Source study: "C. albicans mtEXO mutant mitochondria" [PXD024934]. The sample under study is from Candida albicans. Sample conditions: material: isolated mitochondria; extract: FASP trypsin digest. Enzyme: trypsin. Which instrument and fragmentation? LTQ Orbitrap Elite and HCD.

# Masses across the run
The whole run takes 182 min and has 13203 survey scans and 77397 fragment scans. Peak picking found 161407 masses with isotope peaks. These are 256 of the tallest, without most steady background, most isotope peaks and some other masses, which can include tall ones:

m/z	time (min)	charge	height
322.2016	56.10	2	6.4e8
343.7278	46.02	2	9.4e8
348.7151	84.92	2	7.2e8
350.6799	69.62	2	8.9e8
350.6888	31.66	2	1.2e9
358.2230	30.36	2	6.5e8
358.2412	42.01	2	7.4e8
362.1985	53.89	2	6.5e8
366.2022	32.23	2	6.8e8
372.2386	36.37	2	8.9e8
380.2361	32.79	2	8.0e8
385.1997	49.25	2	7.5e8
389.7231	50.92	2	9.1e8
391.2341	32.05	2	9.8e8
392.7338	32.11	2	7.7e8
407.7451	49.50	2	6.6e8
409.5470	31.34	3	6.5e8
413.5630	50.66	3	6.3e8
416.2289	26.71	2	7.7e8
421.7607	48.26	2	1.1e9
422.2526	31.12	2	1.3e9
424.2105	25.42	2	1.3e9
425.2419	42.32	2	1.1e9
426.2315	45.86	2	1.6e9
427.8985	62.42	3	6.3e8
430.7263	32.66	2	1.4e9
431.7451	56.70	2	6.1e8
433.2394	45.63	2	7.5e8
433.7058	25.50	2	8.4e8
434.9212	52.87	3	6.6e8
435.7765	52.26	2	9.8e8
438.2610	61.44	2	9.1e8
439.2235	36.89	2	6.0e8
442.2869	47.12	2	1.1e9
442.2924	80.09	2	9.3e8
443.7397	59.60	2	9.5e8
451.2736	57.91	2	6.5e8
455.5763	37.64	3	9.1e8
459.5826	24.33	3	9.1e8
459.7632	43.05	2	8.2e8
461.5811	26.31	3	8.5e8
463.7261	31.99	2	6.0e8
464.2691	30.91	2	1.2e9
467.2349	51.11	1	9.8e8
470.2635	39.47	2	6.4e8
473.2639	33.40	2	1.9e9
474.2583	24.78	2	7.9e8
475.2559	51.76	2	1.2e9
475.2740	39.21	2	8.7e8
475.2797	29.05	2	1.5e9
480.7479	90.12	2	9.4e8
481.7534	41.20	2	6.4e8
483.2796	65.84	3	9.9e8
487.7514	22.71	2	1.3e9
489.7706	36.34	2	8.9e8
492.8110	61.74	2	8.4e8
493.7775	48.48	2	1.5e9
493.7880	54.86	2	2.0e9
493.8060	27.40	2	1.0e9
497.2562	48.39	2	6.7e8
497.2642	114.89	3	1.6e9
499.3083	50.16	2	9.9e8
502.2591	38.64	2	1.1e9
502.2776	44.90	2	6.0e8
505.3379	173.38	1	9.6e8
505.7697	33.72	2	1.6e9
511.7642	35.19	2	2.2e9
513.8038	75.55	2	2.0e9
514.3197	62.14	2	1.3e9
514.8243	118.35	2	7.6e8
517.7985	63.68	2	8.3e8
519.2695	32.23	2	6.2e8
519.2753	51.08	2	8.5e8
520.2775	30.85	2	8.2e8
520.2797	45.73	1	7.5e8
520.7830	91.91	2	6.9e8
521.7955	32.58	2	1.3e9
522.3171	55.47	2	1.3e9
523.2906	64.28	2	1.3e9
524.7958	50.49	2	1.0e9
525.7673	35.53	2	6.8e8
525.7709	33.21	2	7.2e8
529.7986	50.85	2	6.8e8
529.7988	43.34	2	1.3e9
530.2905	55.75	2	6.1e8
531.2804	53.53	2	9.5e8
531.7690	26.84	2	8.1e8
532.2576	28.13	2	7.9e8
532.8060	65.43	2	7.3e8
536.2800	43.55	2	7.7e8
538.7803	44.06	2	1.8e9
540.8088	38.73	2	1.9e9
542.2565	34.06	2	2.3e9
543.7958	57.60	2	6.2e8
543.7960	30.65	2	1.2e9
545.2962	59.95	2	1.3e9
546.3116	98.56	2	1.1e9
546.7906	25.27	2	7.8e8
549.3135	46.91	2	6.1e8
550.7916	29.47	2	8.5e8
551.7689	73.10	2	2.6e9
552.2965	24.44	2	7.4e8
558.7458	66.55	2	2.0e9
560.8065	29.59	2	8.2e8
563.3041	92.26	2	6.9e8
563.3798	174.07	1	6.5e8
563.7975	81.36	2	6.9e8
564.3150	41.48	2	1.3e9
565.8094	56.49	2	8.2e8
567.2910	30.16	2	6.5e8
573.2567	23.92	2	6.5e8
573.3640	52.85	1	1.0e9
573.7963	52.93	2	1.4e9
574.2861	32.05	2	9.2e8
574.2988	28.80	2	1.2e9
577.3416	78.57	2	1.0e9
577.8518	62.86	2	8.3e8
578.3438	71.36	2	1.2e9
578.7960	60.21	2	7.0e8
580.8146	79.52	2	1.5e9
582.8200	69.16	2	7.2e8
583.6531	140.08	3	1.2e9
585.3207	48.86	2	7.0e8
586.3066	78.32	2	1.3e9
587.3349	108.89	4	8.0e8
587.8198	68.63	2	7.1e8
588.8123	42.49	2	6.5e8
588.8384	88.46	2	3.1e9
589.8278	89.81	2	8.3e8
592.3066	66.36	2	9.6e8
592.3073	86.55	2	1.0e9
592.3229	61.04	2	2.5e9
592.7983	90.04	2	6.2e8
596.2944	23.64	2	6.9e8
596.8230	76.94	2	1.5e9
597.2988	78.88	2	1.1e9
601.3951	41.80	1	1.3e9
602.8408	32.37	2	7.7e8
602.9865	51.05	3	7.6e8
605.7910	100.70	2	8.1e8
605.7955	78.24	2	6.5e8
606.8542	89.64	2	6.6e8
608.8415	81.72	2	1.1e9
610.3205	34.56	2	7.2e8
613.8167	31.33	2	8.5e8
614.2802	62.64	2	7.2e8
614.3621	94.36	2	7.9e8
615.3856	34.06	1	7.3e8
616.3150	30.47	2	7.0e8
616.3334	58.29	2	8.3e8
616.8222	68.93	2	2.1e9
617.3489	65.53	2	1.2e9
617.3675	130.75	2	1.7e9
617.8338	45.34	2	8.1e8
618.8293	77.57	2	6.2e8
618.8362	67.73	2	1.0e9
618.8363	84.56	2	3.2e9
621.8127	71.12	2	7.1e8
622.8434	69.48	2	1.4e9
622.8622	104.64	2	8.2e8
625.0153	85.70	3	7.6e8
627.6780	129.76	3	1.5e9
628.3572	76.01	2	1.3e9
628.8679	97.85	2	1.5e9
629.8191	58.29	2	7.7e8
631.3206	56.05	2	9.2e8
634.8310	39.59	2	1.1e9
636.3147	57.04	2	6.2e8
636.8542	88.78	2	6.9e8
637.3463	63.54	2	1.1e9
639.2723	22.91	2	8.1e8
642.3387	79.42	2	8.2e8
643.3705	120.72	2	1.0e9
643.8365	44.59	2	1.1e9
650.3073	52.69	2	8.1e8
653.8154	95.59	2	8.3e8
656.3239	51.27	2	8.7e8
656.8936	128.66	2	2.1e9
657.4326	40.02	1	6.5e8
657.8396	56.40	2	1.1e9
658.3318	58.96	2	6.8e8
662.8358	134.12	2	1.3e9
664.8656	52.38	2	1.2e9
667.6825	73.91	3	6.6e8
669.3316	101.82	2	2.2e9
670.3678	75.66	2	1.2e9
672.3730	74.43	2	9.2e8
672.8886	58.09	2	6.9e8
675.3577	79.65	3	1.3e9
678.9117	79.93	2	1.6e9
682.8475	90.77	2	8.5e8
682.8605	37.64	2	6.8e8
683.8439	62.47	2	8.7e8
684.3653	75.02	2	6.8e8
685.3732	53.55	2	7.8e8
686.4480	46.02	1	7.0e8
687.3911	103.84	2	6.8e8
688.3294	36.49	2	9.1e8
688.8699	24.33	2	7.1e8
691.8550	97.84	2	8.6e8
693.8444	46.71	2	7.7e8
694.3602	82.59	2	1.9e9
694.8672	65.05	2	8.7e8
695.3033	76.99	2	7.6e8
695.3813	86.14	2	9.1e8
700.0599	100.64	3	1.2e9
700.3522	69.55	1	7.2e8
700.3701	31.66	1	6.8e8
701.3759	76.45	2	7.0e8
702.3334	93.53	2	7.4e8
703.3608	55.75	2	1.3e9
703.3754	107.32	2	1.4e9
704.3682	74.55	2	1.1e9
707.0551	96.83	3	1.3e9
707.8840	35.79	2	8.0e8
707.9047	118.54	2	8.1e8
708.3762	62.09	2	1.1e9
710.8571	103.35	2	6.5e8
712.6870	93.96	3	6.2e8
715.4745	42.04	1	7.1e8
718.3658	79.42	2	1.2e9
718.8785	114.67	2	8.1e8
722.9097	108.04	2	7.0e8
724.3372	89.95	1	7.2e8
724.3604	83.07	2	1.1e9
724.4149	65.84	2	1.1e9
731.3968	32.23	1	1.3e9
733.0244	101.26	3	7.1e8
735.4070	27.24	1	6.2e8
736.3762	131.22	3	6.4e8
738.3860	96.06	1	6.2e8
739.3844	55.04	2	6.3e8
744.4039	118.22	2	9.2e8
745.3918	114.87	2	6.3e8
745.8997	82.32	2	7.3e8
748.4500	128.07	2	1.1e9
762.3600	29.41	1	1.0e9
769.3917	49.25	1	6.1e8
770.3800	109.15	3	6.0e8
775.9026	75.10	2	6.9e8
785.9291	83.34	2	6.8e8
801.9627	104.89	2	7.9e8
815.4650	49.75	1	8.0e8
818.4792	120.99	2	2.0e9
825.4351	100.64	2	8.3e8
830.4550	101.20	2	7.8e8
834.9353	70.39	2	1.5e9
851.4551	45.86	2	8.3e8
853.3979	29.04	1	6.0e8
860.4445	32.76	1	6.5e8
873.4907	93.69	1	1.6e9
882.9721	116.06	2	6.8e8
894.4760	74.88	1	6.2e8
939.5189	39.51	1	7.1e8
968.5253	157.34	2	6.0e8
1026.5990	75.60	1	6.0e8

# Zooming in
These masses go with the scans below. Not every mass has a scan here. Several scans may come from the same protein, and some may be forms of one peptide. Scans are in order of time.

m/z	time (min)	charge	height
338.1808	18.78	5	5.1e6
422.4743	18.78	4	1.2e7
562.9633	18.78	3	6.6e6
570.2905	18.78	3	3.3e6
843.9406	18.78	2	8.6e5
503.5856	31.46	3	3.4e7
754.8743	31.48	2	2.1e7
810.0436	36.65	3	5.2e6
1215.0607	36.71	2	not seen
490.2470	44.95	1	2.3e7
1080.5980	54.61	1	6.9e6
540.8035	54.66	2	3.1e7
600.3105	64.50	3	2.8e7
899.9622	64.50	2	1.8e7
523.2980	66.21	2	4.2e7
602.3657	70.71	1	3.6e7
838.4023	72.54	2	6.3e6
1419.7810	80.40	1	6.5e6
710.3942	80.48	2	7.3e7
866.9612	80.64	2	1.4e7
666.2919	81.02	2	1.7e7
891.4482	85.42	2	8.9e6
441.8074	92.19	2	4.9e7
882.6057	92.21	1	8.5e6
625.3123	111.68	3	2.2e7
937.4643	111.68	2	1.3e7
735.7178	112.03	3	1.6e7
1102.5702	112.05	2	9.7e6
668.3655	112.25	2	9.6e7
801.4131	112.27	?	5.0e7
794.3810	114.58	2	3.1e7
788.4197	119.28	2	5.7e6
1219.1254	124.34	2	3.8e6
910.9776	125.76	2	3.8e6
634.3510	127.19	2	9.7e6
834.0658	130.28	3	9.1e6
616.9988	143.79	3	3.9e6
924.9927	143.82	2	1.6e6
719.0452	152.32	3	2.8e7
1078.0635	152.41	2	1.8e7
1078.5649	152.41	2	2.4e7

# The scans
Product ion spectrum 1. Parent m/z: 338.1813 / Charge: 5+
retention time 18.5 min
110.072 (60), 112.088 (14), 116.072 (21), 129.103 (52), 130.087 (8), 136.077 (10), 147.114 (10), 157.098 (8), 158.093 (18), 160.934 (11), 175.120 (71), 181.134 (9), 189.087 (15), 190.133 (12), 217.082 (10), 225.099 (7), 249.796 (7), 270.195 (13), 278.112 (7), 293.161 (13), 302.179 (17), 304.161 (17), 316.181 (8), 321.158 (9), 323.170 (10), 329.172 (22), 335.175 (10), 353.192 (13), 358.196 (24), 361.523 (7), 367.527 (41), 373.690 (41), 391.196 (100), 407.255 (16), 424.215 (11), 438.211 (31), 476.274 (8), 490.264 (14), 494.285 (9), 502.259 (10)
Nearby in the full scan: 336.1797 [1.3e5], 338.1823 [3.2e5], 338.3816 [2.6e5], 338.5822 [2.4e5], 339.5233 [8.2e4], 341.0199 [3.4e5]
Shortlist:
#1 RLHSHDEKPPVSER (prob. 99%)
From: Dolichyl-phosphate-mannose--protein mannosyltransferase 1 (PMT1, O74189)
Fragment assignments:
110.072: immonium H
112.088: immonium R-NH3
158.093: y1-NH3
175.120: y1
189.087: internal SE-CO
217.082: internal SE
225.099: internal HS
270.195: b2
304.161: y2
335.175: b8+++
367.527: b9+++
373.690: b6++
391.196: y3
407.255: b3
438.211: b7++
476.274: b4-H2O
490.264: y4
494.285: b4
502.259: b8++

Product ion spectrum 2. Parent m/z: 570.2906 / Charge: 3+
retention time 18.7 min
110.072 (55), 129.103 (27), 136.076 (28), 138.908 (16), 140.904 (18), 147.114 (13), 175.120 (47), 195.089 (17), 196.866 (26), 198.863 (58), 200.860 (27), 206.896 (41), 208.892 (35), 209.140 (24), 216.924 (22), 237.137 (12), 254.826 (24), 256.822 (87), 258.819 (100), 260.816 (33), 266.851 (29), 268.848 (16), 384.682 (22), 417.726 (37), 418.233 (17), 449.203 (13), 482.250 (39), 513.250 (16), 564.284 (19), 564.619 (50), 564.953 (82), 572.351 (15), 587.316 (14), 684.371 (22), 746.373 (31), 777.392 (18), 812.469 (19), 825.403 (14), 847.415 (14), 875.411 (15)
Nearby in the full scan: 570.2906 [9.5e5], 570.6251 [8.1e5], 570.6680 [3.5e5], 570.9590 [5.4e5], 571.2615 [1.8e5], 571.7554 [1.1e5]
Shortlist:
#1 RLHSHDEKPPVSER + a sodium ion in place of a proton (+21.982 Da) (site open) (prob. 40%)
#2 anything else (prob. 60%)
From: Dolichyl-phosphate-mannose--protein mannosyltransferase 1 (PMT1, O74189), if the peptide is right
Fragment assignments:
110.072: immonium H
175.120: y1
449.203: b7++
482.250: y8++
513.250: b8++
564.284: p-H2O+++
564.619: p-NH3+++
564.953: p-NH3+++ isotope
587.316: y5
684.371: y6
746.373: b6
812.469: y7

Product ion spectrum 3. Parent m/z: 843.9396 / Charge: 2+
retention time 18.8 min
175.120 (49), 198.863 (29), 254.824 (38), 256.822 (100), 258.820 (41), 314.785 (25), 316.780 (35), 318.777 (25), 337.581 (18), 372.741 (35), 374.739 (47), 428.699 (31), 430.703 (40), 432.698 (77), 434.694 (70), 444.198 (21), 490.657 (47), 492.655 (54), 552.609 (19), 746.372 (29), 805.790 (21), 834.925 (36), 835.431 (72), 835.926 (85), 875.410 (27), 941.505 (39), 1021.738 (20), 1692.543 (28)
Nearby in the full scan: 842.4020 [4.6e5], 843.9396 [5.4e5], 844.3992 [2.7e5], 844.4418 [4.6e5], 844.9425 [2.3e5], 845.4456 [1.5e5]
Shortlist:
#1 RLHSHDEKPPVSER (prob. 60%)
#2 anything else (prob. 40%)
From: Dolichyl-phosphate-mannose--protein mannosyltransferase 1 (PMT1, O74189), if the peptide is right
Fragment assignments:
175.120: y1
746.372: b6
834.925: p-H2O++
835.431: p-NH3++
835.926: p-NH3++ isotope
875.410: b7
941.505: y8

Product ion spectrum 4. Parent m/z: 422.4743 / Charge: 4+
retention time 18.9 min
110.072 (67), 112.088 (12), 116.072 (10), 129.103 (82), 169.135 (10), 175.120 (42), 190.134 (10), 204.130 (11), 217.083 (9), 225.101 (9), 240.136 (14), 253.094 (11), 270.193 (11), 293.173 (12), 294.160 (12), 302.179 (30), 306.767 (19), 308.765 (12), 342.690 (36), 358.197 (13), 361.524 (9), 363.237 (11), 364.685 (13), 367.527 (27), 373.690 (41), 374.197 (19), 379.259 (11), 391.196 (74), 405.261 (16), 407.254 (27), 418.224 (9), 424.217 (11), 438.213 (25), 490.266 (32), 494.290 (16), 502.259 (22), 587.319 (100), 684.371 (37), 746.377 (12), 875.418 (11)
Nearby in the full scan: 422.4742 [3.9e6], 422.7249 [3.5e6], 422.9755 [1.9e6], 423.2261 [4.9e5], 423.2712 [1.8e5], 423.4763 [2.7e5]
The same neutral mass as scan 1, in a different charge state and at about the same time. The peaks in common include that scan's b4, b6++, b7++, b8++, b9+++, y1, y3 and y4.
Shortlist:
#1 RLHSHDEKPPVSER (prob. 99%)
From: Dolichyl-phosphate-mannose--protein mannosyltransferase 1 (PMT1, O74189)
Fragment assignments:
110.072: immonium H
112.088: immonium R-NH3
175.120: y1
204.130: b3++
217.083: internal SE
225.101: internal HS
253.094: internal HD
270.193: b2
294.160: y5++
342.690: y6++
364.685: b6-H2O++
367.527: b9+++
373.690: b6++
379.259: a3
391.196: y3
407.254: b3
438.213: b7++
490.266: y4
494.290: b4
502.259: b8++
587.319: y5
684.371: y6
746.377: b6
875.418: b7

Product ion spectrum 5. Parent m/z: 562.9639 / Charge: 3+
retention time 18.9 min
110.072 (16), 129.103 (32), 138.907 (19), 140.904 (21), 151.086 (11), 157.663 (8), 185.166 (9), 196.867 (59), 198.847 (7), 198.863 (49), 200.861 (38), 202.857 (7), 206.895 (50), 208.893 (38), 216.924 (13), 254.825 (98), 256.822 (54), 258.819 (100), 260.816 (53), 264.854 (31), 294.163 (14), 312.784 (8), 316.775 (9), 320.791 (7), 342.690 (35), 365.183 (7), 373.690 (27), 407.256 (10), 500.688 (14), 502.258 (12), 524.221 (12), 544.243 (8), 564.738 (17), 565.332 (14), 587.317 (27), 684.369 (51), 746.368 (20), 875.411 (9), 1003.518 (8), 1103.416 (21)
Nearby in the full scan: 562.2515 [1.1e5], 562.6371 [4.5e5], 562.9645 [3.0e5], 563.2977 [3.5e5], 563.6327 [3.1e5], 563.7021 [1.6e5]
Same neutral mass as scan 1, in a different charge state and at about the same time. Shared peaks include scan 1's b3, b6++ and b8++.
Shortlist:
#1 RLHSHDEKPPVSER (prob. 90%)
From: Dolichyl-phosphate-mannose--protein mannosyltransferase 1 (PMT1, O74189)
Fragment assignments:
110.072: immonium H
294.163: y5++
342.690: y6++
373.690: b6++
407.256: b3
502.258: b8++
587.317: y5
684.369: y6
746.368: b6
875.411: b7
1003.518: b8

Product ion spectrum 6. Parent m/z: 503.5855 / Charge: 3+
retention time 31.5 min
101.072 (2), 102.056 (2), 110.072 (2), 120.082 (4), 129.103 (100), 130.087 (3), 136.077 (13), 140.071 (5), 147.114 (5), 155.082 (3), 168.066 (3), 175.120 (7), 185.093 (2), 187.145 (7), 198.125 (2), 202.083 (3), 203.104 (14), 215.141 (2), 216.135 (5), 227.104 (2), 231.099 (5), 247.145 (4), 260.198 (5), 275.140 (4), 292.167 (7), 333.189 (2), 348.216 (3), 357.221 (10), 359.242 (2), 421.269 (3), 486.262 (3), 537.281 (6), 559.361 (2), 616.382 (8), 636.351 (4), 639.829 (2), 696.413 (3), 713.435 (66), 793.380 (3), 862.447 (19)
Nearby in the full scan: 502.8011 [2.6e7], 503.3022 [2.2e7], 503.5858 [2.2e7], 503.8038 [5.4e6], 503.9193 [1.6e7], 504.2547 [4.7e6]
Shortlist:
#1 TESNSKPEVGFTGR (prob. 90%)
From: Sulfhydryl oxidase (FOB64_004521, A0A8H6F473)
Fragment assignments:
102.056: immonium E
120.082: immonium F
175.120: y1
203.104: a2
231.099: b2
333.189: y3
537.281: y5
636.351: y6
639.829: y12++
862.447: y8

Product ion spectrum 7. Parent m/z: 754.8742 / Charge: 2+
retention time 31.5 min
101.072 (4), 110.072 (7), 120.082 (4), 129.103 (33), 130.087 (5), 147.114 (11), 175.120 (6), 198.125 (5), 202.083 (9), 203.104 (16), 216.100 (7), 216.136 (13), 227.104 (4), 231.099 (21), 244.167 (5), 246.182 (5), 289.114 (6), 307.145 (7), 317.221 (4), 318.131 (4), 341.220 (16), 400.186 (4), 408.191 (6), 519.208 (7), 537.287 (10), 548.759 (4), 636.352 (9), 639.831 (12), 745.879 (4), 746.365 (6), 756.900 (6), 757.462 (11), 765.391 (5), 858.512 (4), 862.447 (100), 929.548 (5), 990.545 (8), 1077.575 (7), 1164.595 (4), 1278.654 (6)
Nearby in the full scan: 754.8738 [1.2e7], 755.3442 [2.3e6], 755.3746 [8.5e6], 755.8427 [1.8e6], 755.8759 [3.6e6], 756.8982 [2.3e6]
The same neutral mass as scan 6, in a different charge state and at about the same time. Shared peaks include that scan's b2, y1, y5, y6, y8 and y12++.
Shortlist:
#1 TESNSKPEVGFTGR (prob. 99%)
From: Sulfhydryl oxidase (FOB64_004521, A0A8H6F473)
Fragment assignments:
120.082: immonium F
175.120: y1
198.125: internal SK-H2O
202.083: internal SN
203.104: a2
216.136: internal SK
227.104: internal PE
231.099: b2
289.114: internal SNS
318.131: b3
519.208: b5
537.287: y5
636.352: y6
639.831: y12++
746.365: p-NH3++
765.391: y7
862.447: y8
990.545: y9
1077.575: y10
1278.654: y12

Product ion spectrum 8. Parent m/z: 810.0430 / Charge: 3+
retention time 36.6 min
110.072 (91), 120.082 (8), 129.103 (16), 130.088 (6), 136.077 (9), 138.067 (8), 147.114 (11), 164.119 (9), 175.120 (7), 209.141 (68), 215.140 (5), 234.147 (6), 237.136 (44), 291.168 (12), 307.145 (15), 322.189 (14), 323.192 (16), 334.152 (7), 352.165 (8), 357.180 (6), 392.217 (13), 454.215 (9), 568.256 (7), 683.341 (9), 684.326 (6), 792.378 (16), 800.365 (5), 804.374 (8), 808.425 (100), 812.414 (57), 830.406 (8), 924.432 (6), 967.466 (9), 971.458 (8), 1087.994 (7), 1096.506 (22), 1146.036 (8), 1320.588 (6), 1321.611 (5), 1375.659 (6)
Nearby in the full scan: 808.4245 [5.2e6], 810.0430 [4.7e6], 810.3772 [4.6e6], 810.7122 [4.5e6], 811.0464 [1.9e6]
Shortlist:
#1 HVDTQGGYLHSHEHFYQTGSK (prob. 99%)
From: Dolichyl-phosphate-mannose--protein mannosyltransferase 1 (PMT1, O74189)
Fragment assignments:
110.072: immonium H
120.082: immonium F
129.103: y1-H2O
130.088: y1-NH3
136.077: immonium Y
147.114: y1
209.141: a2
234.147: y2
237.136: b2
291.168: y3
334.152: b3-H2O
352.165: b3
392.217: y4
683.341: y6
804.374: p-NH3+++
830.406: y7
924.432: y16++
967.466: y8
971.458: b9
1087.994: y19-NH3++
1096.506: y9
1146.036: y20++
1320.588: y11

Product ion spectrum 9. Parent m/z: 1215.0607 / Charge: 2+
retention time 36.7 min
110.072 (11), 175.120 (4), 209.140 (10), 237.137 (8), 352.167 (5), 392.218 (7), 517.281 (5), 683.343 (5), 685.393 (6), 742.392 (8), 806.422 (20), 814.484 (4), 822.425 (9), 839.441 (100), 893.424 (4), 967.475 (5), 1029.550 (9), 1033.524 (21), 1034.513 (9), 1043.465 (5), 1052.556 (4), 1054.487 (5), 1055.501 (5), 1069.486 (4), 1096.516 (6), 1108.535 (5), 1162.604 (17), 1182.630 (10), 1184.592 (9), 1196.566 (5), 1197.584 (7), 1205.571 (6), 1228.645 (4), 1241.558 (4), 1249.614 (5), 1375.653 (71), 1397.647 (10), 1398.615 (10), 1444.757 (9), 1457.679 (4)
Shortlist:
#1 HVDTQGGYLHSHEHFYQTGSK picked at isotope +1 (prob. 90%)
From: Dolichyl-phosphate-mannose--protein mannosyltransferase 1 (PMT1, O74189)
Fragment assignments:
110.072: immonium H
209.140: a2
237.137: b2
352.167: b3
392.218: y4
683.343: y6
967.475: y8
1069.486: b18++
1096.516: y9
1108.535: b10
1205.571: p-H2O++
1457.679: y12

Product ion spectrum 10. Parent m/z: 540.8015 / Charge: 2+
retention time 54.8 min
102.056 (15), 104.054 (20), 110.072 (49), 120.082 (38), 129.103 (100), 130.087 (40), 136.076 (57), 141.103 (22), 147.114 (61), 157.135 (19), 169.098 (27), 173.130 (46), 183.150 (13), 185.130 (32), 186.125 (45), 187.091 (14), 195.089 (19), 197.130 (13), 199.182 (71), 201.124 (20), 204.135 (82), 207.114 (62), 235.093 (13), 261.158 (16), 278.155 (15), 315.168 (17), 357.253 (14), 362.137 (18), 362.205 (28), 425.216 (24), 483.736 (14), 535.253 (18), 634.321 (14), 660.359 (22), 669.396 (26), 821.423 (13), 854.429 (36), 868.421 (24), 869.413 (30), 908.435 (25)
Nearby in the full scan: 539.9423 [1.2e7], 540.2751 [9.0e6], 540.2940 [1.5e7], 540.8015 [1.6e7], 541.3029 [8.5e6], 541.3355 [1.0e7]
Shortlist:
#1 IIDTYITNK (prob. 99%)
From: Sulfhydryl oxidase (FOB64_004521, A0A8H6F473)
Fragment assignments:
129.103: y1-H2O
130.087: y1-NH3
136.076: immonium Y
147.114: y1
199.182: a2
261.158: y2
362.205: y3
854.429: y7

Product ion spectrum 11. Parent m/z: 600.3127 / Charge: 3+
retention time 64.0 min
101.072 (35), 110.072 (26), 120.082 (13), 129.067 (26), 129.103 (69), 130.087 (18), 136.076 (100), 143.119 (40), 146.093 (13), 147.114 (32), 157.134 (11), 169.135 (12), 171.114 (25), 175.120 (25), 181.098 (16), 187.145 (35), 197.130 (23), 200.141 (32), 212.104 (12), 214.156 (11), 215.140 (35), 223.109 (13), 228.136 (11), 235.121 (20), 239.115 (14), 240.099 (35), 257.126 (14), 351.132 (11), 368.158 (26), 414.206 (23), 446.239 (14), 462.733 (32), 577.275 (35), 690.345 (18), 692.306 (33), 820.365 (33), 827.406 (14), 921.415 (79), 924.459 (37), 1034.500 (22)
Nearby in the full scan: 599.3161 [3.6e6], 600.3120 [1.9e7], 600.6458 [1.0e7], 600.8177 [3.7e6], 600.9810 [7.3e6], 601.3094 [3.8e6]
Shortlist:
#1 QQQITLYPHLDSNNK (prob. 90%)
From: Dolichyl-phosphate-mannose--protein mannosyltransferase 1 (PMT1, O74189)
Fragment assignments:
101.072: a1
110.072: immonium H
129.103: y1-H2O
130.087: y1-NH3
136.076: immonium Y
147.114: y1
223.109: y4-NH3++
239.115: b2-H2O
240.099: b2-NH3
257.126: b2
368.158: b3-NH3
414.206: y7++
462.733: y8++
690.345: y6
827.406: y7
924.459: y8

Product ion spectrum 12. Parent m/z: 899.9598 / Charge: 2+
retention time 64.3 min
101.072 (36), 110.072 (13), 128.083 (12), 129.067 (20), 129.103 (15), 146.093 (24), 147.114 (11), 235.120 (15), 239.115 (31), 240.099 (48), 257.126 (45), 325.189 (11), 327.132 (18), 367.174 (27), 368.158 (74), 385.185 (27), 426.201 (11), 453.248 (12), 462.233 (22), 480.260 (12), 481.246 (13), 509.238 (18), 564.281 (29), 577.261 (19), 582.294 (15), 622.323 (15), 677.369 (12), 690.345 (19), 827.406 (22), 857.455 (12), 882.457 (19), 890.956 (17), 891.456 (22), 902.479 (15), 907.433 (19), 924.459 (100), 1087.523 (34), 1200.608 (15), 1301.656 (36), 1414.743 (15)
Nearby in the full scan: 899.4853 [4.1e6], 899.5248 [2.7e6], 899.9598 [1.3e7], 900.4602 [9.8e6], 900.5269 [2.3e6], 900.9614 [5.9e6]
The same neutral mass as scan 11, in a different charge state and at about the same time. The peaks in common include scan 11's b2, y1, y6, y7 and y8.
Shortlist:
#1 QQQITLYPHLDSNNK (prob. 99%)
From: Dolichyl-phosphate-mannose--protein mannosyltransferase 1 (PMT1, O74189)
Fragment assignments:
101.072: a1
110.072: immonium H
129.103: y1-H2O
147.114: y1
235.120: internal PH
239.115: b2-H2O
240.099: b2-NH3
257.126: b2
367.174: b3-H2O
368.158: b3-NH3
385.185: b3
462.233: y4
480.260: b4-H2O
481.246: b4-NH3
577.261: y5
582.294: b5-NH3
690.345: y6
827.406: y7
857.455: b7-H2O
890.956: p-H2O++
891.456: p-NH3++
907.433: y8-NH3
924.459: y8
1087.523: y9
1200.608: y10
1301.656: y11
1414.743: y12

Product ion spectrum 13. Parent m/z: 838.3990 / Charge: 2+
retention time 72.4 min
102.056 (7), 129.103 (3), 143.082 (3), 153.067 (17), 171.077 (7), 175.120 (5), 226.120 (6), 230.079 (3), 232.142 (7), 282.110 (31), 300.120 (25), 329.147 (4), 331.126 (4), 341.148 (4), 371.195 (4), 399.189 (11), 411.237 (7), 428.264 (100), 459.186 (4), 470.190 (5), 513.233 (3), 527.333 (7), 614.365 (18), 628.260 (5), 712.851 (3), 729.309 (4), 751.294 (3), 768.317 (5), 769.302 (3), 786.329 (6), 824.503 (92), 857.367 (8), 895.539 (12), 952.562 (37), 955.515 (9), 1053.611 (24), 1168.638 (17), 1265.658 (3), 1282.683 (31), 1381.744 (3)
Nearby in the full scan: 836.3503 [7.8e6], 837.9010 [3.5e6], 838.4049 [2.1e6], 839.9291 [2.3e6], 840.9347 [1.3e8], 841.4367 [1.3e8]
Shortlist:
#1 SYPQDEPPDVTELGK picked at isotope +1 (prob. 60%)
#2 anything else (prob. 40%)
From: Sulfhydryl oxidase (FOB64_004521, A0A8H6F473), if the peptide is right
Fragment assignments:
102.056: immonium E
129.103: y1-H2O
459.186: b4-NH3
712.851: y13++
955.515: y9

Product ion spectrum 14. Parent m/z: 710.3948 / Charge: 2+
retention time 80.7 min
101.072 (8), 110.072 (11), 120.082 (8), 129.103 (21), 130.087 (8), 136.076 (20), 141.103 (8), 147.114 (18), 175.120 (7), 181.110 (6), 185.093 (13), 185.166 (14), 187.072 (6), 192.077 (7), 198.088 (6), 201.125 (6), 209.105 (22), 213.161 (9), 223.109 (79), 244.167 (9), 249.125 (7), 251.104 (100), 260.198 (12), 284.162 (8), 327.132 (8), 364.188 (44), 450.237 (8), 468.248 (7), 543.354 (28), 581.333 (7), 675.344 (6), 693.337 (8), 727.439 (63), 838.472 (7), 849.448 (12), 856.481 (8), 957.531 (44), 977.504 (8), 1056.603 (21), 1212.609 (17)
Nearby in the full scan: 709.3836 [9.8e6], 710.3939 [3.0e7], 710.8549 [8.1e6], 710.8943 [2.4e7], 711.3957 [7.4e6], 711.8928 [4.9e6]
Shortlist:
#1 SYLVTEPSPSVLK (prob. 99%)
From: Dolichyl-phosphate-mannose--protein mannosyltransferase 1 (PMT1, O74189)
Fragment assignments:
129.103: y1-H2O
130.087: y1-NH3
136.076: immonium Y
147.114: y1
185.093: internal PS
185.166: internal LV-CO
201.125: internal VT
213.161: internal LV
223.109: a2
251.104: b2
260.198: y2
284.162: internal PSV
364.188: b3
468.248: internal PSPSV
543.354: y5
581.333: internal PSPSVL
675.344: b6-H2O
727.439: y7
838.472: y8-H2O
856.481: y8
957.531: y9
1056.603: y10

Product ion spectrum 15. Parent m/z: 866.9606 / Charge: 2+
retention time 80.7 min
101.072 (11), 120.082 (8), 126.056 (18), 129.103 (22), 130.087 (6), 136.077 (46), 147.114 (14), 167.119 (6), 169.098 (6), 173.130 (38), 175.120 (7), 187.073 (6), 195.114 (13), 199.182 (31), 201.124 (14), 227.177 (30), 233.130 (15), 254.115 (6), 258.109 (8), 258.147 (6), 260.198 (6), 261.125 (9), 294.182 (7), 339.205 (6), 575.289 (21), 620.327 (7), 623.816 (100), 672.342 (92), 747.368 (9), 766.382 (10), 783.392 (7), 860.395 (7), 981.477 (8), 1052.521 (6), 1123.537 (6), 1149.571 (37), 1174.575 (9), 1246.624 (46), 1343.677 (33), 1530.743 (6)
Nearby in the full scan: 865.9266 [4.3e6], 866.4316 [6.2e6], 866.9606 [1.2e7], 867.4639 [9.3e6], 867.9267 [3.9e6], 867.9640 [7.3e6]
Shortlist:
#1 LIYPPPASQFTTQNR (prob. 99%)
From: Sulfhydryl oxidase (FOB64_004521, A0A8H6F473)
Fragment assignments:
101.072: immonium Q
120.082: immonium F
136.077: immonium Y
167.119: internal PP-CO
169.098: internal PA
175.120: y1
195.114: internal PP
199.182: a2
227.177: b2
233.130: internal YP-CO
261.125: internal YP
575.289: y10++
623.816: y11++
672.342: y12++
766.382: y6
981.477: y8
1052.521: y9
1149.571: y10
1246.624: y11
1343.677: y12
Probable co-eluting peptide: TVGEAVDYIYKEESK, charge 2, m/z 865.93; its peaks: y1 147.114, b2 201.124, b3 258.147, y5 620.327, y6 783.392, y9 1174.575, y13 1530.743

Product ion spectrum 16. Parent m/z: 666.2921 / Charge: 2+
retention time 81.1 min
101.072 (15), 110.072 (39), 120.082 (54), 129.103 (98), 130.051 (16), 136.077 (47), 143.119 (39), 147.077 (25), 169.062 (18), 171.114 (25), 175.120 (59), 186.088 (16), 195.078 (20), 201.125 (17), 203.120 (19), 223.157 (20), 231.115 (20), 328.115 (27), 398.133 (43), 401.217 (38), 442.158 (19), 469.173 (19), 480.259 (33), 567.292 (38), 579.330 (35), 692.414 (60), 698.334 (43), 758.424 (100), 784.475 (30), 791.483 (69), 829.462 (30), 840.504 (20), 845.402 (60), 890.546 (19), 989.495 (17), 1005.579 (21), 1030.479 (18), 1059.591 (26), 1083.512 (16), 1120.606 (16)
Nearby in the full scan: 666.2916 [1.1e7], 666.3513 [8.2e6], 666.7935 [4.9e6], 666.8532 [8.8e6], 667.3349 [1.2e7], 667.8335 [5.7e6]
Shortlist:
#1 EGDGGAFMSSAFR (prob. 99%)
From: Dolichyl-phosphate-mannose--protein mannosyltransferase 1 (PMT1, O74189)
Fragment assignments:
120.082: immonium F
169.062: b2-H2O
175.120: y1
186.088: internal GGA
398.133: b5-H2O
469.173: b6-H2O
480.259: y4
567.292: y5
698.334: y6
845.402: y7
1030.479: y10
Probable co-eluting peptide: NPDDVVIVAAYR, charge 2, m/z 666.35; its peaks: b4 442.158, y5 579.330, y6 692.414, y7 791.483, y8 890.546, y9 1005.579, y10 1120.606

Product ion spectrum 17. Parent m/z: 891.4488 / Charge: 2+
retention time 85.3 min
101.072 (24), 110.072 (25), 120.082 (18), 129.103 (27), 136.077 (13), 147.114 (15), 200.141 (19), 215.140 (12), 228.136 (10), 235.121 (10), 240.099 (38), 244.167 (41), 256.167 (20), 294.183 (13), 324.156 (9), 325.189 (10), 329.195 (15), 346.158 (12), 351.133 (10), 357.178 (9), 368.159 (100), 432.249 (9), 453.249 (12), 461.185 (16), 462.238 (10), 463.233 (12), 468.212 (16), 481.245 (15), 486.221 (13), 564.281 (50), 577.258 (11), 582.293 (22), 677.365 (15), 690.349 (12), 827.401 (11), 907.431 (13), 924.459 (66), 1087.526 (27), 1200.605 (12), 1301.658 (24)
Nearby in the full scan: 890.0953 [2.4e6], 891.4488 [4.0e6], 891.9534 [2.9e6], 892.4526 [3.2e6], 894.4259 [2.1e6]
Against scan 12, the neutral mass is about 17.02 Da lighter. The peaks in common include that scan's y4, y5, y6, y7, y8, y9, y10 and y11. Shifted by that mass: scan 12's b2 to 240.099, b3 to 368.159.
Shortlist:
#1 (pyro)-QQQITLYPHLDSNNK (prob. 99%)
From: Dolichyl-phosphate-mannose--protein mannosyltransferase 1 (PMT1, O74189)
Fragment assignments:
101.072: immonium Q
110.072: immonium H
129.103: y1-H2O
136.077: immonium Y
147.114: y1
215.140: internal IT
235.121: internal PH
240.099: b2
351.133: b3-NH3
368.159: b3
453.249: a4
462.238: y4
463.233: b4-H2O
481.245: b4
564.281: b5-H2O
577.258: y5
582.293: b5
677.365: b6-H2O
690.349: y6
827.401: y7
907.431: y8-NH3
924.459: y8
1087.526: y9
1200.605: y10
1301.658: y11

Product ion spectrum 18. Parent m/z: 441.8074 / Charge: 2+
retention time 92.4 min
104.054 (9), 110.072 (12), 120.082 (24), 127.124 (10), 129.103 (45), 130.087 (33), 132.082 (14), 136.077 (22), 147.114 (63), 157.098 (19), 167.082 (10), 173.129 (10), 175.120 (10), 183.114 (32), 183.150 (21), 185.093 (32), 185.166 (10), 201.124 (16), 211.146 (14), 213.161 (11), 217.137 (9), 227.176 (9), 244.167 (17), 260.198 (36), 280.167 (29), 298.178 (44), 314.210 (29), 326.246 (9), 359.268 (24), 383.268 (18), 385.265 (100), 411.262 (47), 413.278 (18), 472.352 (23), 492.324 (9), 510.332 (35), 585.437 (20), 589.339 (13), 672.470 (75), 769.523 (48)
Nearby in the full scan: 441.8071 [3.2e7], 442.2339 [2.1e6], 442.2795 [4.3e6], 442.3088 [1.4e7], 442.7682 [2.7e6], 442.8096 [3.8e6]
Shortlist:
#1 IPSIIVLK (prob. 99%)
From: Sulfhydryl oxidase (FOB64_004521, A0A8H6F473)
Fragment assignments:
129.103: y1-H2O
130.087: y1-NH3
147.114: y1
157.098: internal PS-CO
167.082: internal PS-H2O
173.129: internal SI-CO
183.114: internal SI-H2O
183.150: a2
185.093: internal PS
185.166: internal IV-CO
201.124: internal SI
211.146: b2
213.161: internal IV
227.176: internal II
260.198: y2
280.167: b3-H2O
298.178: b3
314.210: internal SII
326.246: internal IIV
359.268: y3
383.268: a4
385.265: y7++
411.262: b4
413.278: internal SIIV
472.352: y4
510.332: internal PSIIV
585.437: y5
672.470: y6
769.523: y7

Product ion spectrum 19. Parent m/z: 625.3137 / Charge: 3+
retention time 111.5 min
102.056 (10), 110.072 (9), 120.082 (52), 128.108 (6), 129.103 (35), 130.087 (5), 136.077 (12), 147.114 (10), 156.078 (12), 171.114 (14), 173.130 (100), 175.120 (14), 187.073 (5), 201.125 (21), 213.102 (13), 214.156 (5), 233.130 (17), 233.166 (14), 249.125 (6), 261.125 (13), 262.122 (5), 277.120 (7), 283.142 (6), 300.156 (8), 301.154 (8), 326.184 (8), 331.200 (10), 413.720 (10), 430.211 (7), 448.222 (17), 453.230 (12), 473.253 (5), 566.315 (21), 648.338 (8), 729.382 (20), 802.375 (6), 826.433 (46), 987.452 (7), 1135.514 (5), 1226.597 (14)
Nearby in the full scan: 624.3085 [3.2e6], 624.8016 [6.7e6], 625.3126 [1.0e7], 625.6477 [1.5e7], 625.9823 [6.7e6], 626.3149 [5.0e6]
Shortlist:
#1 SIGDKFPDSTPYIFMR (prob. 90%)
From: Dolichyl-phosphate-mannose--protein mannosyltransferase 1 (PMT1, O74189)
Fragment assignments:
120.082: immonium F
136.077: immonium Y
171.114: internal IG
173.130: a2
175.120: y1
201.125: b2
233.130: internal PY-CO
261.125: internal PY
301.154: internal GDK
413.720: y6++
448.222: internal GDKF
453.230: y3
566.315: y4
648.338: b6
729.382: y5
826.433: y6
1226.597: y10

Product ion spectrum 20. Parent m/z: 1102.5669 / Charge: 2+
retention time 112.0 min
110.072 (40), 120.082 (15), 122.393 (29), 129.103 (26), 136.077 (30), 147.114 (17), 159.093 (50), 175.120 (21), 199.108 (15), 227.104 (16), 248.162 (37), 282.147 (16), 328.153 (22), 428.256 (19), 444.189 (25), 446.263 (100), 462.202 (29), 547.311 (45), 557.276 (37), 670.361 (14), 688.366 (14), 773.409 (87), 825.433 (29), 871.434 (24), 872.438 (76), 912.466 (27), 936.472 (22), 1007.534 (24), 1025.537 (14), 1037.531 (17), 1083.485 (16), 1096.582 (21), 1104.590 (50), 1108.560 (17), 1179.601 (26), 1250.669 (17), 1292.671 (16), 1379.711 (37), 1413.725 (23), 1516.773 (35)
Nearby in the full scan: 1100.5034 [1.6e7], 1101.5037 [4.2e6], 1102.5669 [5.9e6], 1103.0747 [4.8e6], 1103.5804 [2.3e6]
Shortlist:
#1 SSWTLLHSIAATYPETPTTK (prob. 99%)
From: Sulfhydryl oxidase (FOB64_004521, A0A8H6F473)
Fragment assignments:
110.072: immonium H
129.103: y1-H2O
136.077: immonium Y
147.114: y1
159.093: immonium W
199.108: internal TP
227.104: internal PE
248.162: y2
328.153: internal PET
428.256: y4-H2O
444.189: b4-H2O
446.263: y4
462.202: b4
547.311: y5
557.276: b5-H2O
670.361: b6-H2O
688.366: b6
773.409: y7
825.433: b7
912.466: b8
936.472: y8
1007.534: b9-H2O
1025.537: b9
1037.531: y9
1096.582: b10
1108.560: y10
1179.601: y11
1250.669: b12-H2O
1292.671: y12
1379.711: y13
1413.725: b13-H2O
1516.773: y14

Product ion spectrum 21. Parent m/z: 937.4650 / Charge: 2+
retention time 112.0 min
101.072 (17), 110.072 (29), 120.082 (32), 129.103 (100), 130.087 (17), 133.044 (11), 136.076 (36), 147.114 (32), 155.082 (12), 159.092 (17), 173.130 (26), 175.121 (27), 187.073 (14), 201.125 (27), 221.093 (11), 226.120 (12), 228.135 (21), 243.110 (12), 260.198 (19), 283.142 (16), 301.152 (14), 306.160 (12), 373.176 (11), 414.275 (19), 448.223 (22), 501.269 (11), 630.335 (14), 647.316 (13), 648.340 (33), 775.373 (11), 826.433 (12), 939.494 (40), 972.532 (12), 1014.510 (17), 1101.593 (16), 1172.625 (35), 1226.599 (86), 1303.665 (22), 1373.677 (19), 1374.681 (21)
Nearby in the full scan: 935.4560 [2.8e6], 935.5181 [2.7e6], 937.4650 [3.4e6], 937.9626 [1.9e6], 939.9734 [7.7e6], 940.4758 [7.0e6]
Same neutral mass as scan 19, in a different charge state and at about the same time. The peaks in common include that scan's b2, b6, y1, y6 and y10.
Shortlist:
#1 SIGDKFPDSTPYIFMR (prob. 99%)
From: Dolichyl-phosphate-mannose--protein mannosyltransferase 1 (PMT1, O74189)
Fragment assignments:
120.082: immonium F
136.076: immonium Y
173.130: a2
175.121: y1
201.125: b2
301.152: internal GDK
306.160: y2
373.176: b4
448.223: internal GDKF
501.269: b5
630.335: b6-H2O
648.340: b6
826.433: y6
1014.510: y8
1226.599: y10
1373.677: y11
1374.681: y11 isotope

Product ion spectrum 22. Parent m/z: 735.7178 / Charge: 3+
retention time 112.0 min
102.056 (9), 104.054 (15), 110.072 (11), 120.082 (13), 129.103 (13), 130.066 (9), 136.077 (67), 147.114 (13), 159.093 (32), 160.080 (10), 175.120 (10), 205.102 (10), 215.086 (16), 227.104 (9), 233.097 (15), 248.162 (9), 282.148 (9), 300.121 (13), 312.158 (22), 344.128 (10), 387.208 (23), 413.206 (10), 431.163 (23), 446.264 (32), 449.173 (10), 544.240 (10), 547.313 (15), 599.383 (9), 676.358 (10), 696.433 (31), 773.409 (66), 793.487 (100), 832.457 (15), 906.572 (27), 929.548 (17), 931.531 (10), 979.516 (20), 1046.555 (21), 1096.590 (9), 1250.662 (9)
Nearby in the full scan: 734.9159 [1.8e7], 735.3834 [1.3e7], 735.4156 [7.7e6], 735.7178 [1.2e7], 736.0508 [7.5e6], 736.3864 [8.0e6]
Shortlist:
#1 SSWTLLHSIAATYPETPTTK picked at isotope +1 (prob. 90%)
From: Sulfhydryl oxidase (FOB64_004521, A0A8H6F473)
Fragment assignments:
102.056: immonium E
110.072: immonium H
129.103: y1-H2O
136.077: immonium Y
147.114: y1
159.093: immonium W
248.162: y2
387.208: y7++
446.264: y4
547.313: y5
676.358: y6
773.409: y7
1096.590: b10
1250.662: b12-H2O

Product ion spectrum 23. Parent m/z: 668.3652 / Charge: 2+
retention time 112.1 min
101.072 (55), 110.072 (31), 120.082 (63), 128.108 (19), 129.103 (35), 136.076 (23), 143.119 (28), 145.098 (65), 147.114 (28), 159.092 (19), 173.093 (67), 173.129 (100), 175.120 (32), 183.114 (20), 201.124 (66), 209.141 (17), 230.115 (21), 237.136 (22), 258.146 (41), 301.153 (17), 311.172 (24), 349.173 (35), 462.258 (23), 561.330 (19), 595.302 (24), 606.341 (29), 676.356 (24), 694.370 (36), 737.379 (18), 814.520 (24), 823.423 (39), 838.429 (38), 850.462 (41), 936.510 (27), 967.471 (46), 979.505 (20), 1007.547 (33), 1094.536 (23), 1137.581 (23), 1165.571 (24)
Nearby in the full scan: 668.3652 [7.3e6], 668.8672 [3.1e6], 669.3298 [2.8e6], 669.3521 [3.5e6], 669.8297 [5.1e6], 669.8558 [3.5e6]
Shortlist:
#1 VTQALFDVLSDK (prob. 99%)
From: Sulfhydryl oxidase (FOB64_004521, A0A8H6F473)
Fragment assignments:
101.072: immonium Q
120.082: immonium F
129.103: y1-H2O
147.114: y1
173.129: a2
183.114: b2-H2O
201.124: b2
301.153: internal TQA
311.172: b3-H2O
349.173: y3
462.258: y4
561.330: y5
676.356: y6
823.423: y7
936.510: y8
1007.547: y9
Probable co-eluting peptide: TAADEGVVSFWR, charge 2, m/z 669.33; its peaks: b2 173.093, y1 175.120, y4 595.302, y5 694.370, y7 850.462, y8 979.505, y9 1094.536, y10 1165.571

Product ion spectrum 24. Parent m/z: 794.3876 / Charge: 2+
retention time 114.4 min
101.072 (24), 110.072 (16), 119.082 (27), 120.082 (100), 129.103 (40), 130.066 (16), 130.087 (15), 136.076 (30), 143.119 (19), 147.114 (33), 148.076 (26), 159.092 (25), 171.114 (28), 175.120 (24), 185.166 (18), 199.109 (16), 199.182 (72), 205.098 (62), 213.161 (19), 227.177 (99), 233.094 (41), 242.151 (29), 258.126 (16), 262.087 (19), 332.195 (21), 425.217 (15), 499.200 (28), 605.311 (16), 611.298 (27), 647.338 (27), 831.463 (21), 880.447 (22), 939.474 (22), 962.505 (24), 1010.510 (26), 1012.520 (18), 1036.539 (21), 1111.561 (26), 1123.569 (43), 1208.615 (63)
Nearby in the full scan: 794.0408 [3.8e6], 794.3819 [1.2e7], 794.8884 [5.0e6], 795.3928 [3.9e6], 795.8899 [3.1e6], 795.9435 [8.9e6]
Shortlist:
#1 TC(cam)NSLLDFQFASGK (prob. 55%)
#2 anything else (prob. 45%)
From: Sulfhydryl oxidase (FOB64_004521, A0A8H6F473), if the peptide is right
Fragment assignments:
101.072: immonium Q
120.082: immonium F
129.103: y1-H2O
130.087: y1-NH3
147.114: y1
262.087: b2
1012.520: y9

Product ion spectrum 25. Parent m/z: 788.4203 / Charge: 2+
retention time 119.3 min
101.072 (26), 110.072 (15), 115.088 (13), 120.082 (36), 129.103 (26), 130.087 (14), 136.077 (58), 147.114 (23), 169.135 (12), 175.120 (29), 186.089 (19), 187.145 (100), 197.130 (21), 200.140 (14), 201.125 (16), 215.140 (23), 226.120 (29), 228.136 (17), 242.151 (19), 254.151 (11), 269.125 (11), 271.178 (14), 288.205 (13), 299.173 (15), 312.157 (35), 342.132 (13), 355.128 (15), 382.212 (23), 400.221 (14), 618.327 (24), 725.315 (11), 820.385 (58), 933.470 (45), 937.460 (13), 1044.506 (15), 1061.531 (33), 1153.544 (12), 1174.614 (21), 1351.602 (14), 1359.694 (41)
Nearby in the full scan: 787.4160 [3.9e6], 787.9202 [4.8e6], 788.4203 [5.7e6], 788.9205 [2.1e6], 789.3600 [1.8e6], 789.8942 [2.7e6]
Shortlist: unassigned
Some peaks fit a peptide that may have been co-isolated: TIGGALQISDNSELR, charge 2, m/z 787.42; its peaks: y1 175.120, b2 215.140, y2 288.205, b5 400.221, y7 820.385, y8 933.470, y10 1174.614, y13 1359.694

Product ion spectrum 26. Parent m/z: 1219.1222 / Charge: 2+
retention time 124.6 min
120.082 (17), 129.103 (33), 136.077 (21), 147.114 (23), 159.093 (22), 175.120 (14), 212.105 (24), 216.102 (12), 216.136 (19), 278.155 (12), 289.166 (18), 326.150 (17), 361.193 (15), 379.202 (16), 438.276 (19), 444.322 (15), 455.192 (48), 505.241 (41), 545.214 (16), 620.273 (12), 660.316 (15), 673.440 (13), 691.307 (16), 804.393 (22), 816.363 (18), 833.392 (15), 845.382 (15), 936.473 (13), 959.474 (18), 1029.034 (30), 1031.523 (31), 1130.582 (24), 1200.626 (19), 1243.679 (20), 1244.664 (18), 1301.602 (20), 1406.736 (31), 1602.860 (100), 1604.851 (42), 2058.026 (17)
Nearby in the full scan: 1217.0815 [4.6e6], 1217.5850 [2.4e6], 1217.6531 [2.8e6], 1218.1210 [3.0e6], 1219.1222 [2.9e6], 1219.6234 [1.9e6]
Shortlist:
#1 SKYPNNEPVYLVNILADSEGGR picked at isotope +2 (prob. 99%)
From: Sulfhydryl oxidase (FOB64_004521, A0A8H6F473)
Fragment assignments:
136.077: immonium Y
175.120: y1
212.105: internal PN
216.136: b2
289.166: y3
326.150: internal PNN
361.193: b3-H2O
379.202: b3
455.192: internal PNNE
505.241: y5
620.273: y6
691.307: y7
804.393: y8
816.363: b7-NH3
833.392: b7
1029.034: y19++
1031.523: y10
1130.582: y11
1243.679: y12
1406.736: y13
1602.860: y15

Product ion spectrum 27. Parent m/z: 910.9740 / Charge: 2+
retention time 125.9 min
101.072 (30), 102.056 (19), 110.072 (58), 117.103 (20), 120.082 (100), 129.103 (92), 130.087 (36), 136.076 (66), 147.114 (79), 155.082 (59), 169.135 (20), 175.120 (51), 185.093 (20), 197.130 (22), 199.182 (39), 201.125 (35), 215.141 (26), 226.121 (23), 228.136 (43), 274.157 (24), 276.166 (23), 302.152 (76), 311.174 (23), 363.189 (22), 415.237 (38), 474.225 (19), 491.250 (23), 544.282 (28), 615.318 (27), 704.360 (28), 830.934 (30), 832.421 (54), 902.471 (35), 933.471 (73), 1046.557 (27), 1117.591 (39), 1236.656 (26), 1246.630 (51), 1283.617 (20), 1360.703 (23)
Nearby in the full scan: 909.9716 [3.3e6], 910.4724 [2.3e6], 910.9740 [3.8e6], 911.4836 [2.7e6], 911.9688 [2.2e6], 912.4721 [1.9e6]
Shortlist:
#1 ENNKVTQALFDVLSDK (prob. 45%)
#2 anything else (prob. 55%)
From: Sulfhydryl oxidase (FOB64_004521, A0A8H6F473), if the peptide is right
Fragment assignments:
101.072: immonium Q
102.056: a1
120.082: immonium F
129.103: y1-H2O
130.087: y1-NH3
147.114: y1
491.250: b9-NH3++
902.471: p-NH3++
1117.591: y10-H2O
1236.656: y11
Probable co-eluting peptide: SAPGFLEALTGAGGVQTDK, charge 2, m/z 909.97; its peaks: y3 363.189, y7 704.360, y9 832.421, y13 1246.630

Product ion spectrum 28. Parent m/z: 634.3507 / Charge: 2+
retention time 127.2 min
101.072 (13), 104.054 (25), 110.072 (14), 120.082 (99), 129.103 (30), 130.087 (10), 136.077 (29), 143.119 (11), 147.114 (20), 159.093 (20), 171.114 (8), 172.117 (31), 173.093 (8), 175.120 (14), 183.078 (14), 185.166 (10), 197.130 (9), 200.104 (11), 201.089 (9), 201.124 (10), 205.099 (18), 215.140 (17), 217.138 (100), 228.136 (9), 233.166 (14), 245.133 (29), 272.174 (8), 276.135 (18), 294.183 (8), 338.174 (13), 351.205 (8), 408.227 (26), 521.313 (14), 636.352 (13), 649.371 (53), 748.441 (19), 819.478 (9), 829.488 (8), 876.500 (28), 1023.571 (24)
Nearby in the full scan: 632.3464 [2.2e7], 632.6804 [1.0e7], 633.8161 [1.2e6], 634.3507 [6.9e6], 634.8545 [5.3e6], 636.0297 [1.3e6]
Shortlist:
#1 MLFGAVGAIGGFK (prob. 99%)
From: Dolichyl-phosphate-mannose--protein mannosyltransferase 1 (PMT1, O74189)
Fragment assignments:
104.054: immonium M
120.082: immonium F
129.103: y1-H2O
130.087: y1-NH3
143.119: internal AV-CO
147.114: y1
171.114: internal AV
205.099: internal FG
217.138: a2
228.136: internal GAV
245.133: b2
276.135: internal FGA
294.183: y2
351.205: y3
408.227: y4
521.313: y5
649.371: y7
748.441: y8
819.478: y9
876.500: y10
1023.571: y11

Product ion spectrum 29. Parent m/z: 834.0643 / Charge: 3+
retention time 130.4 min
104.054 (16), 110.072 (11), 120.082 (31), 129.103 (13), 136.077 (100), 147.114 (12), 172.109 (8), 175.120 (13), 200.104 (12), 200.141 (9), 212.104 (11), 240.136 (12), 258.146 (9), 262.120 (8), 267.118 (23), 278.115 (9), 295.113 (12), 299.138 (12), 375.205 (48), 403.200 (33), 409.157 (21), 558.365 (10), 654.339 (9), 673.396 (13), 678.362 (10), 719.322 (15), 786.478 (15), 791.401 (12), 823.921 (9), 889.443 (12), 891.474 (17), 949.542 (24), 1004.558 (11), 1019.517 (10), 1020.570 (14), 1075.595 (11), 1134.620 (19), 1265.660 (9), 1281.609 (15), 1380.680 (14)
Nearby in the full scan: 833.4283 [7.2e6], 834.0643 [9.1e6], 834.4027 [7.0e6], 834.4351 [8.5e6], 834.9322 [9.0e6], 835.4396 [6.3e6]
Shortlist:
#1 MYNLSNPNSVVFDEVHFGGFAR (prob. 90%)
From: Dolichyl-phosphate-mannose--protein mannosyltransferase 1 (PMT1, O74189)
Fragment assignments:
104.054: immonium M
110.072: immonium H
120.082: immonium F
136.077: immonium Y
175.120: y1
212.104: internal NP
262.120: internal FGG
267.118: a2
278.115: internal YN
295.113: b2
299.138: internal SNP
409.157: b3
654.339: y6
791.401: y7
889.443: y16++
1019.517: y9
1281.609: y11
1380.680: y12
Probable co-eluting peptide: QAFNEALNVFNLER, charge 2, m/z 832.93; its peaks: b2 200.104, y5 678.362, y7 891.474, y8 1004.558, y9 1075.595

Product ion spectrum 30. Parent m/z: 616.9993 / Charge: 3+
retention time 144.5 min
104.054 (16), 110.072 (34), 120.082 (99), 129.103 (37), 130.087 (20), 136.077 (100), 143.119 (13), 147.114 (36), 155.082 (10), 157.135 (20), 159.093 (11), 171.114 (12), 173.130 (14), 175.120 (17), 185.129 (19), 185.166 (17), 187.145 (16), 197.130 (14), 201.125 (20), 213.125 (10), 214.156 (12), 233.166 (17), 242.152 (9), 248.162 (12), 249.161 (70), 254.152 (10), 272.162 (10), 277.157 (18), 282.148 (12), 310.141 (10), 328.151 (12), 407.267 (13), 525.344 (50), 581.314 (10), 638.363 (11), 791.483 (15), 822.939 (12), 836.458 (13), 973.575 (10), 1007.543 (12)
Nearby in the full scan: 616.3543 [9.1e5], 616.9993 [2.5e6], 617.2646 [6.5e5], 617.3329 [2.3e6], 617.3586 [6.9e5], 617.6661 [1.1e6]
Shortlist:
#1 YILGTFFMDVHPPLAK (prob. 90%)
From: Dolichyl-phosphate-mannose--protein mannosyltransferase 1 (PMT1, O74189)
Fragment assignments:
104.054: immonium M
110.072: immonium H
120.082: immonium F
129.103: y1-H2O
130.087: y1-NH3
136.077: immonium Y
143.119: internal LG-CO
147.114: y1
157.135: internal LA-CO
171.114: internal LG
185.129: internal LA
201.125: y2-NH3
249.161: a2
254.152: internal LGT-H2O
272.162: internal LGT
277.157: b2
525.344: y5
1007.543: y9

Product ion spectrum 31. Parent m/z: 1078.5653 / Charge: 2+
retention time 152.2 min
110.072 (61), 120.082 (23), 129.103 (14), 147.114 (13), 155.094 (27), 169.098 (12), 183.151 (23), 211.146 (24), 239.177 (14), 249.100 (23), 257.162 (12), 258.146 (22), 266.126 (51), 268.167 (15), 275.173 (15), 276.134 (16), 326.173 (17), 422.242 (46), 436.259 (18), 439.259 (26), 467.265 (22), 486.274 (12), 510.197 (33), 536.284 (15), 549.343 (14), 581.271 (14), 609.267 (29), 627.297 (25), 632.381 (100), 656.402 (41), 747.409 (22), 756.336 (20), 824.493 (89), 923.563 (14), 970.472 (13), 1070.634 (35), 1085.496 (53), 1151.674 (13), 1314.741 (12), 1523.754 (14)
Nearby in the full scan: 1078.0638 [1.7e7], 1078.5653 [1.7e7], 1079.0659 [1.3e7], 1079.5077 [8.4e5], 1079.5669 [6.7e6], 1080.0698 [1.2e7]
Shortlist:
#1 HQEDVFTLDPLIDPIFQK picked at isotope +1 (prob. 99%)
From: Dolichyl-phosphate-mannose--protein mannosyltransferase 1 (PMT1, O74189)
Fragment assignments:
110.072: immonium H
120.082: immonium F
129.103: y1-H2O
147.114: y1
183.151: internal PL-CO
211.146: internal PL
249.100: b2-NH3
257.162: y2-H2O
258.146: y2-NH3
266.126: b2
275.173: y2
276.134: internal FQ
326.173: internal LDP
422.242: y3
439.259: internal LDPL
486.274: internal PIFQ
510.197: b4
581.271: a5
609.267: b5
632.381: y5
747.409: y6
756.336: b6
970.472: b8
1070.634: y9
1085.496: b9
1523.754: b13

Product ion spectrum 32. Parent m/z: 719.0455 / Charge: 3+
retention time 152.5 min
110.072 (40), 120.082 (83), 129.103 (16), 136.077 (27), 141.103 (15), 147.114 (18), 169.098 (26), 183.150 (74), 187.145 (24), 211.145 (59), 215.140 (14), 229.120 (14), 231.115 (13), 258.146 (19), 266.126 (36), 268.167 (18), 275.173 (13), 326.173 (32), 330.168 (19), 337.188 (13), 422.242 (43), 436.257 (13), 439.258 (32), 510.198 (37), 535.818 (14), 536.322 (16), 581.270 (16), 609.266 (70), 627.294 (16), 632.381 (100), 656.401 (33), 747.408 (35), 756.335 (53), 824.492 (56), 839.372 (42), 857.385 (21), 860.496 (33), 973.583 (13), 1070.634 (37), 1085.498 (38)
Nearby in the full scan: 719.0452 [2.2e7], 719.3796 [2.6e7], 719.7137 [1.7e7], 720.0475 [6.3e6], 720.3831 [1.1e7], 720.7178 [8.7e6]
Shortlist:
#1 HQEDVFTLDPLIDPIFQK (prob. 99%)
From: Dolichyl-phosphate-mannose--protein mannosyltransferase 1 (PMT1, O74189)
Fragment assignments:
110.072: immonium H
120.082: immonium F
129.103: y1-H2O
147.114: y1
183.150: internal PL-CO
187.145: internal TL-CO
211.145: internal PL
215.140: internal TL
229.120: internal LD
258.146: y2-NH3
266.126: b2
268.167: y4++
275.173: y2
326.173: internal LDP
330.168: internal TLD
422.242: y3
439.258: internal LDPL
510.198: b4
535.818: y9++
536.322: y9++ isotope
581.270: a5
609.266: b5
632.381: y5
747.408: y6
756.335: b6
839.372: b7-H2O
857.385: b7
860.496: y7
973.583: y8
1070.634: y9
1085.498: b9

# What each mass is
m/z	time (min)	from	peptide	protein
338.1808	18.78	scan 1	RLHSHDEKPPVSER	PMT1
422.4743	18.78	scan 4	RLHSHDEKPPVSER	PMT1
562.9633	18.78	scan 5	RLHSHDEKPPVSER	PMT1
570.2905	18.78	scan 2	RLHSHDEKPPVSER and a sodium ion in place of a proton (+21.982 Da), position not fixed by the fragments (only a guess)	PMT1, if the peptide is right
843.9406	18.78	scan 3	RLHSHDEKPPVSER (uncertain)	PMT1, if the peptide is right
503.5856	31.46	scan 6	TESNSKPEVGFTGR	Sulfhydryl oxidase (A0A8H6F473)
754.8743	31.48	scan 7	TESNSKPEVGFTGR	Sulfhydryl oxidase (A0A8H6F473)
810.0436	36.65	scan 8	HVDTQGGYLHSHEHFYQTGSK	PMT1
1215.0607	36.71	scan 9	HVDTQGGYLHSHEHFYQTGSK picked at isotope +1	PMT1
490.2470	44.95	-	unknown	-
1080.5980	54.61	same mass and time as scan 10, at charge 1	IIDTYITNK	Sulfhydryl oxidase (A0A8H6F473)
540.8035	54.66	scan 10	IIDTYITNK	Sulfhydryl oxidase (A0A8H6F473)
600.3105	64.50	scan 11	QQQITLYPHLDSNNK	PMT1
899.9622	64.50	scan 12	QQQITLYPHLDSNNK	PMT1
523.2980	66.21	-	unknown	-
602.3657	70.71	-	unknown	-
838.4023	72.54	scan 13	SYPQDEPPDVTELGK picked at isotope +1 (uncertain)	Sulfhydryl oxidase (A0A8H6F473), if the peptide is right
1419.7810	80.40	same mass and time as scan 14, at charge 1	SYLVTEPSPSVLK	PMT1
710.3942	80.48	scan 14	SYLVTEPSPSVLK	PMT1
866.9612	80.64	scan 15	LIYPPPASQFTTQNR	Sulfhydryl oxidase (A0A8H6F473)
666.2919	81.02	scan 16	EGDGGAFMSSAFR	PMT1
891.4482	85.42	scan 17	(pyro)-QQQITLYPHLDSNNK	PMT1
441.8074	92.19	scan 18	IPSIIVLK	Sulfhydryl oxidase (A0A8H6F473)
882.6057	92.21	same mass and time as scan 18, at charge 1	IPSIIVLK	Sulfhydryl oxidase (A0A8H6F473)
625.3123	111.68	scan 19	SIGDKFPDSTPYIFMR	PMT1
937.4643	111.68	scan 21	SIGDKFPDSTPYIFMR	PMT1
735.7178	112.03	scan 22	SSWTLLHSIAATYPETPTTK picked at isotope +1	Sulfhydryl oxidase (A0A8H6F473)
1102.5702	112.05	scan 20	SSWTLLHSIAATYPETPTTK	Sulfhydryl oxidase (A0A8H6F473)
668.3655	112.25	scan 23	VTQALFDVLSDK	Sulfhydryl oxidase (A0A8H6F473)
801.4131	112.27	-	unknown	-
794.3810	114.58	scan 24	TC(cam)NSLLDFQFASGK (uncertain)	Sulfhydryl oxidase (A0A8H6F473), if the peptide is right
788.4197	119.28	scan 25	unknown	-
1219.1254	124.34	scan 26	SKYPNNEPVYLVNILADSEGGR picked at isotope +2	Sulfhydryl oxidase (A0A8H6F473)
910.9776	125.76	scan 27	ENNKVTQALFDVLSDK (only a guess)	Sulfhydryl oxidase (A0A8H6F473), if the peptide is right
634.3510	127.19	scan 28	MLFGAVGAIGGFK	PMT1
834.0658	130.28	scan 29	MYNLSNPNSVVFDEVHFGGFAR	PMT1
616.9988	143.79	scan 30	YILGTFFMDVHPPLAK	PMT1
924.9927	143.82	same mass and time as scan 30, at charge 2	YILGTFFMDVHPPLAK	PMT1
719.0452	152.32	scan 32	HQEDVFTLDPLIDPIFQK	PMT1
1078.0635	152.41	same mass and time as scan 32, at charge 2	HQEDVFTLDPLIDPIFQK	PMT1
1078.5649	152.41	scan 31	HQEDVFTLDPLIDPIFQK picked at isotope +1	PMT1

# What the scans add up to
- Scans 1, 4, 5, 8, 9, 11, 12, 14, 16, 17, 19, 21, 28, 29, 30, 31 and 32: 10 peptides of Dolichyl-phosphate-mannose--protein mannosyltransferase 1 (PMT1, O74189). These scans cover residues 23-40, 45-57, 81-102, 104-132, 139-154, 315-327, 353-388 and 422-435 of its 877 residues. Scans 2 and 3 may belong here too.
- Scans 6, 7, 10, 15, 18, 20, 22, 23 and 26: 7 peptides of Sulfhydryl oxidase (FOB64_004521, A0A8H6F473). These scans cover residues 10-23, 84-103, 143-166, 193-226 and 238-245 of its 264 residues. Scans 13, 24 and 27 may belong here too.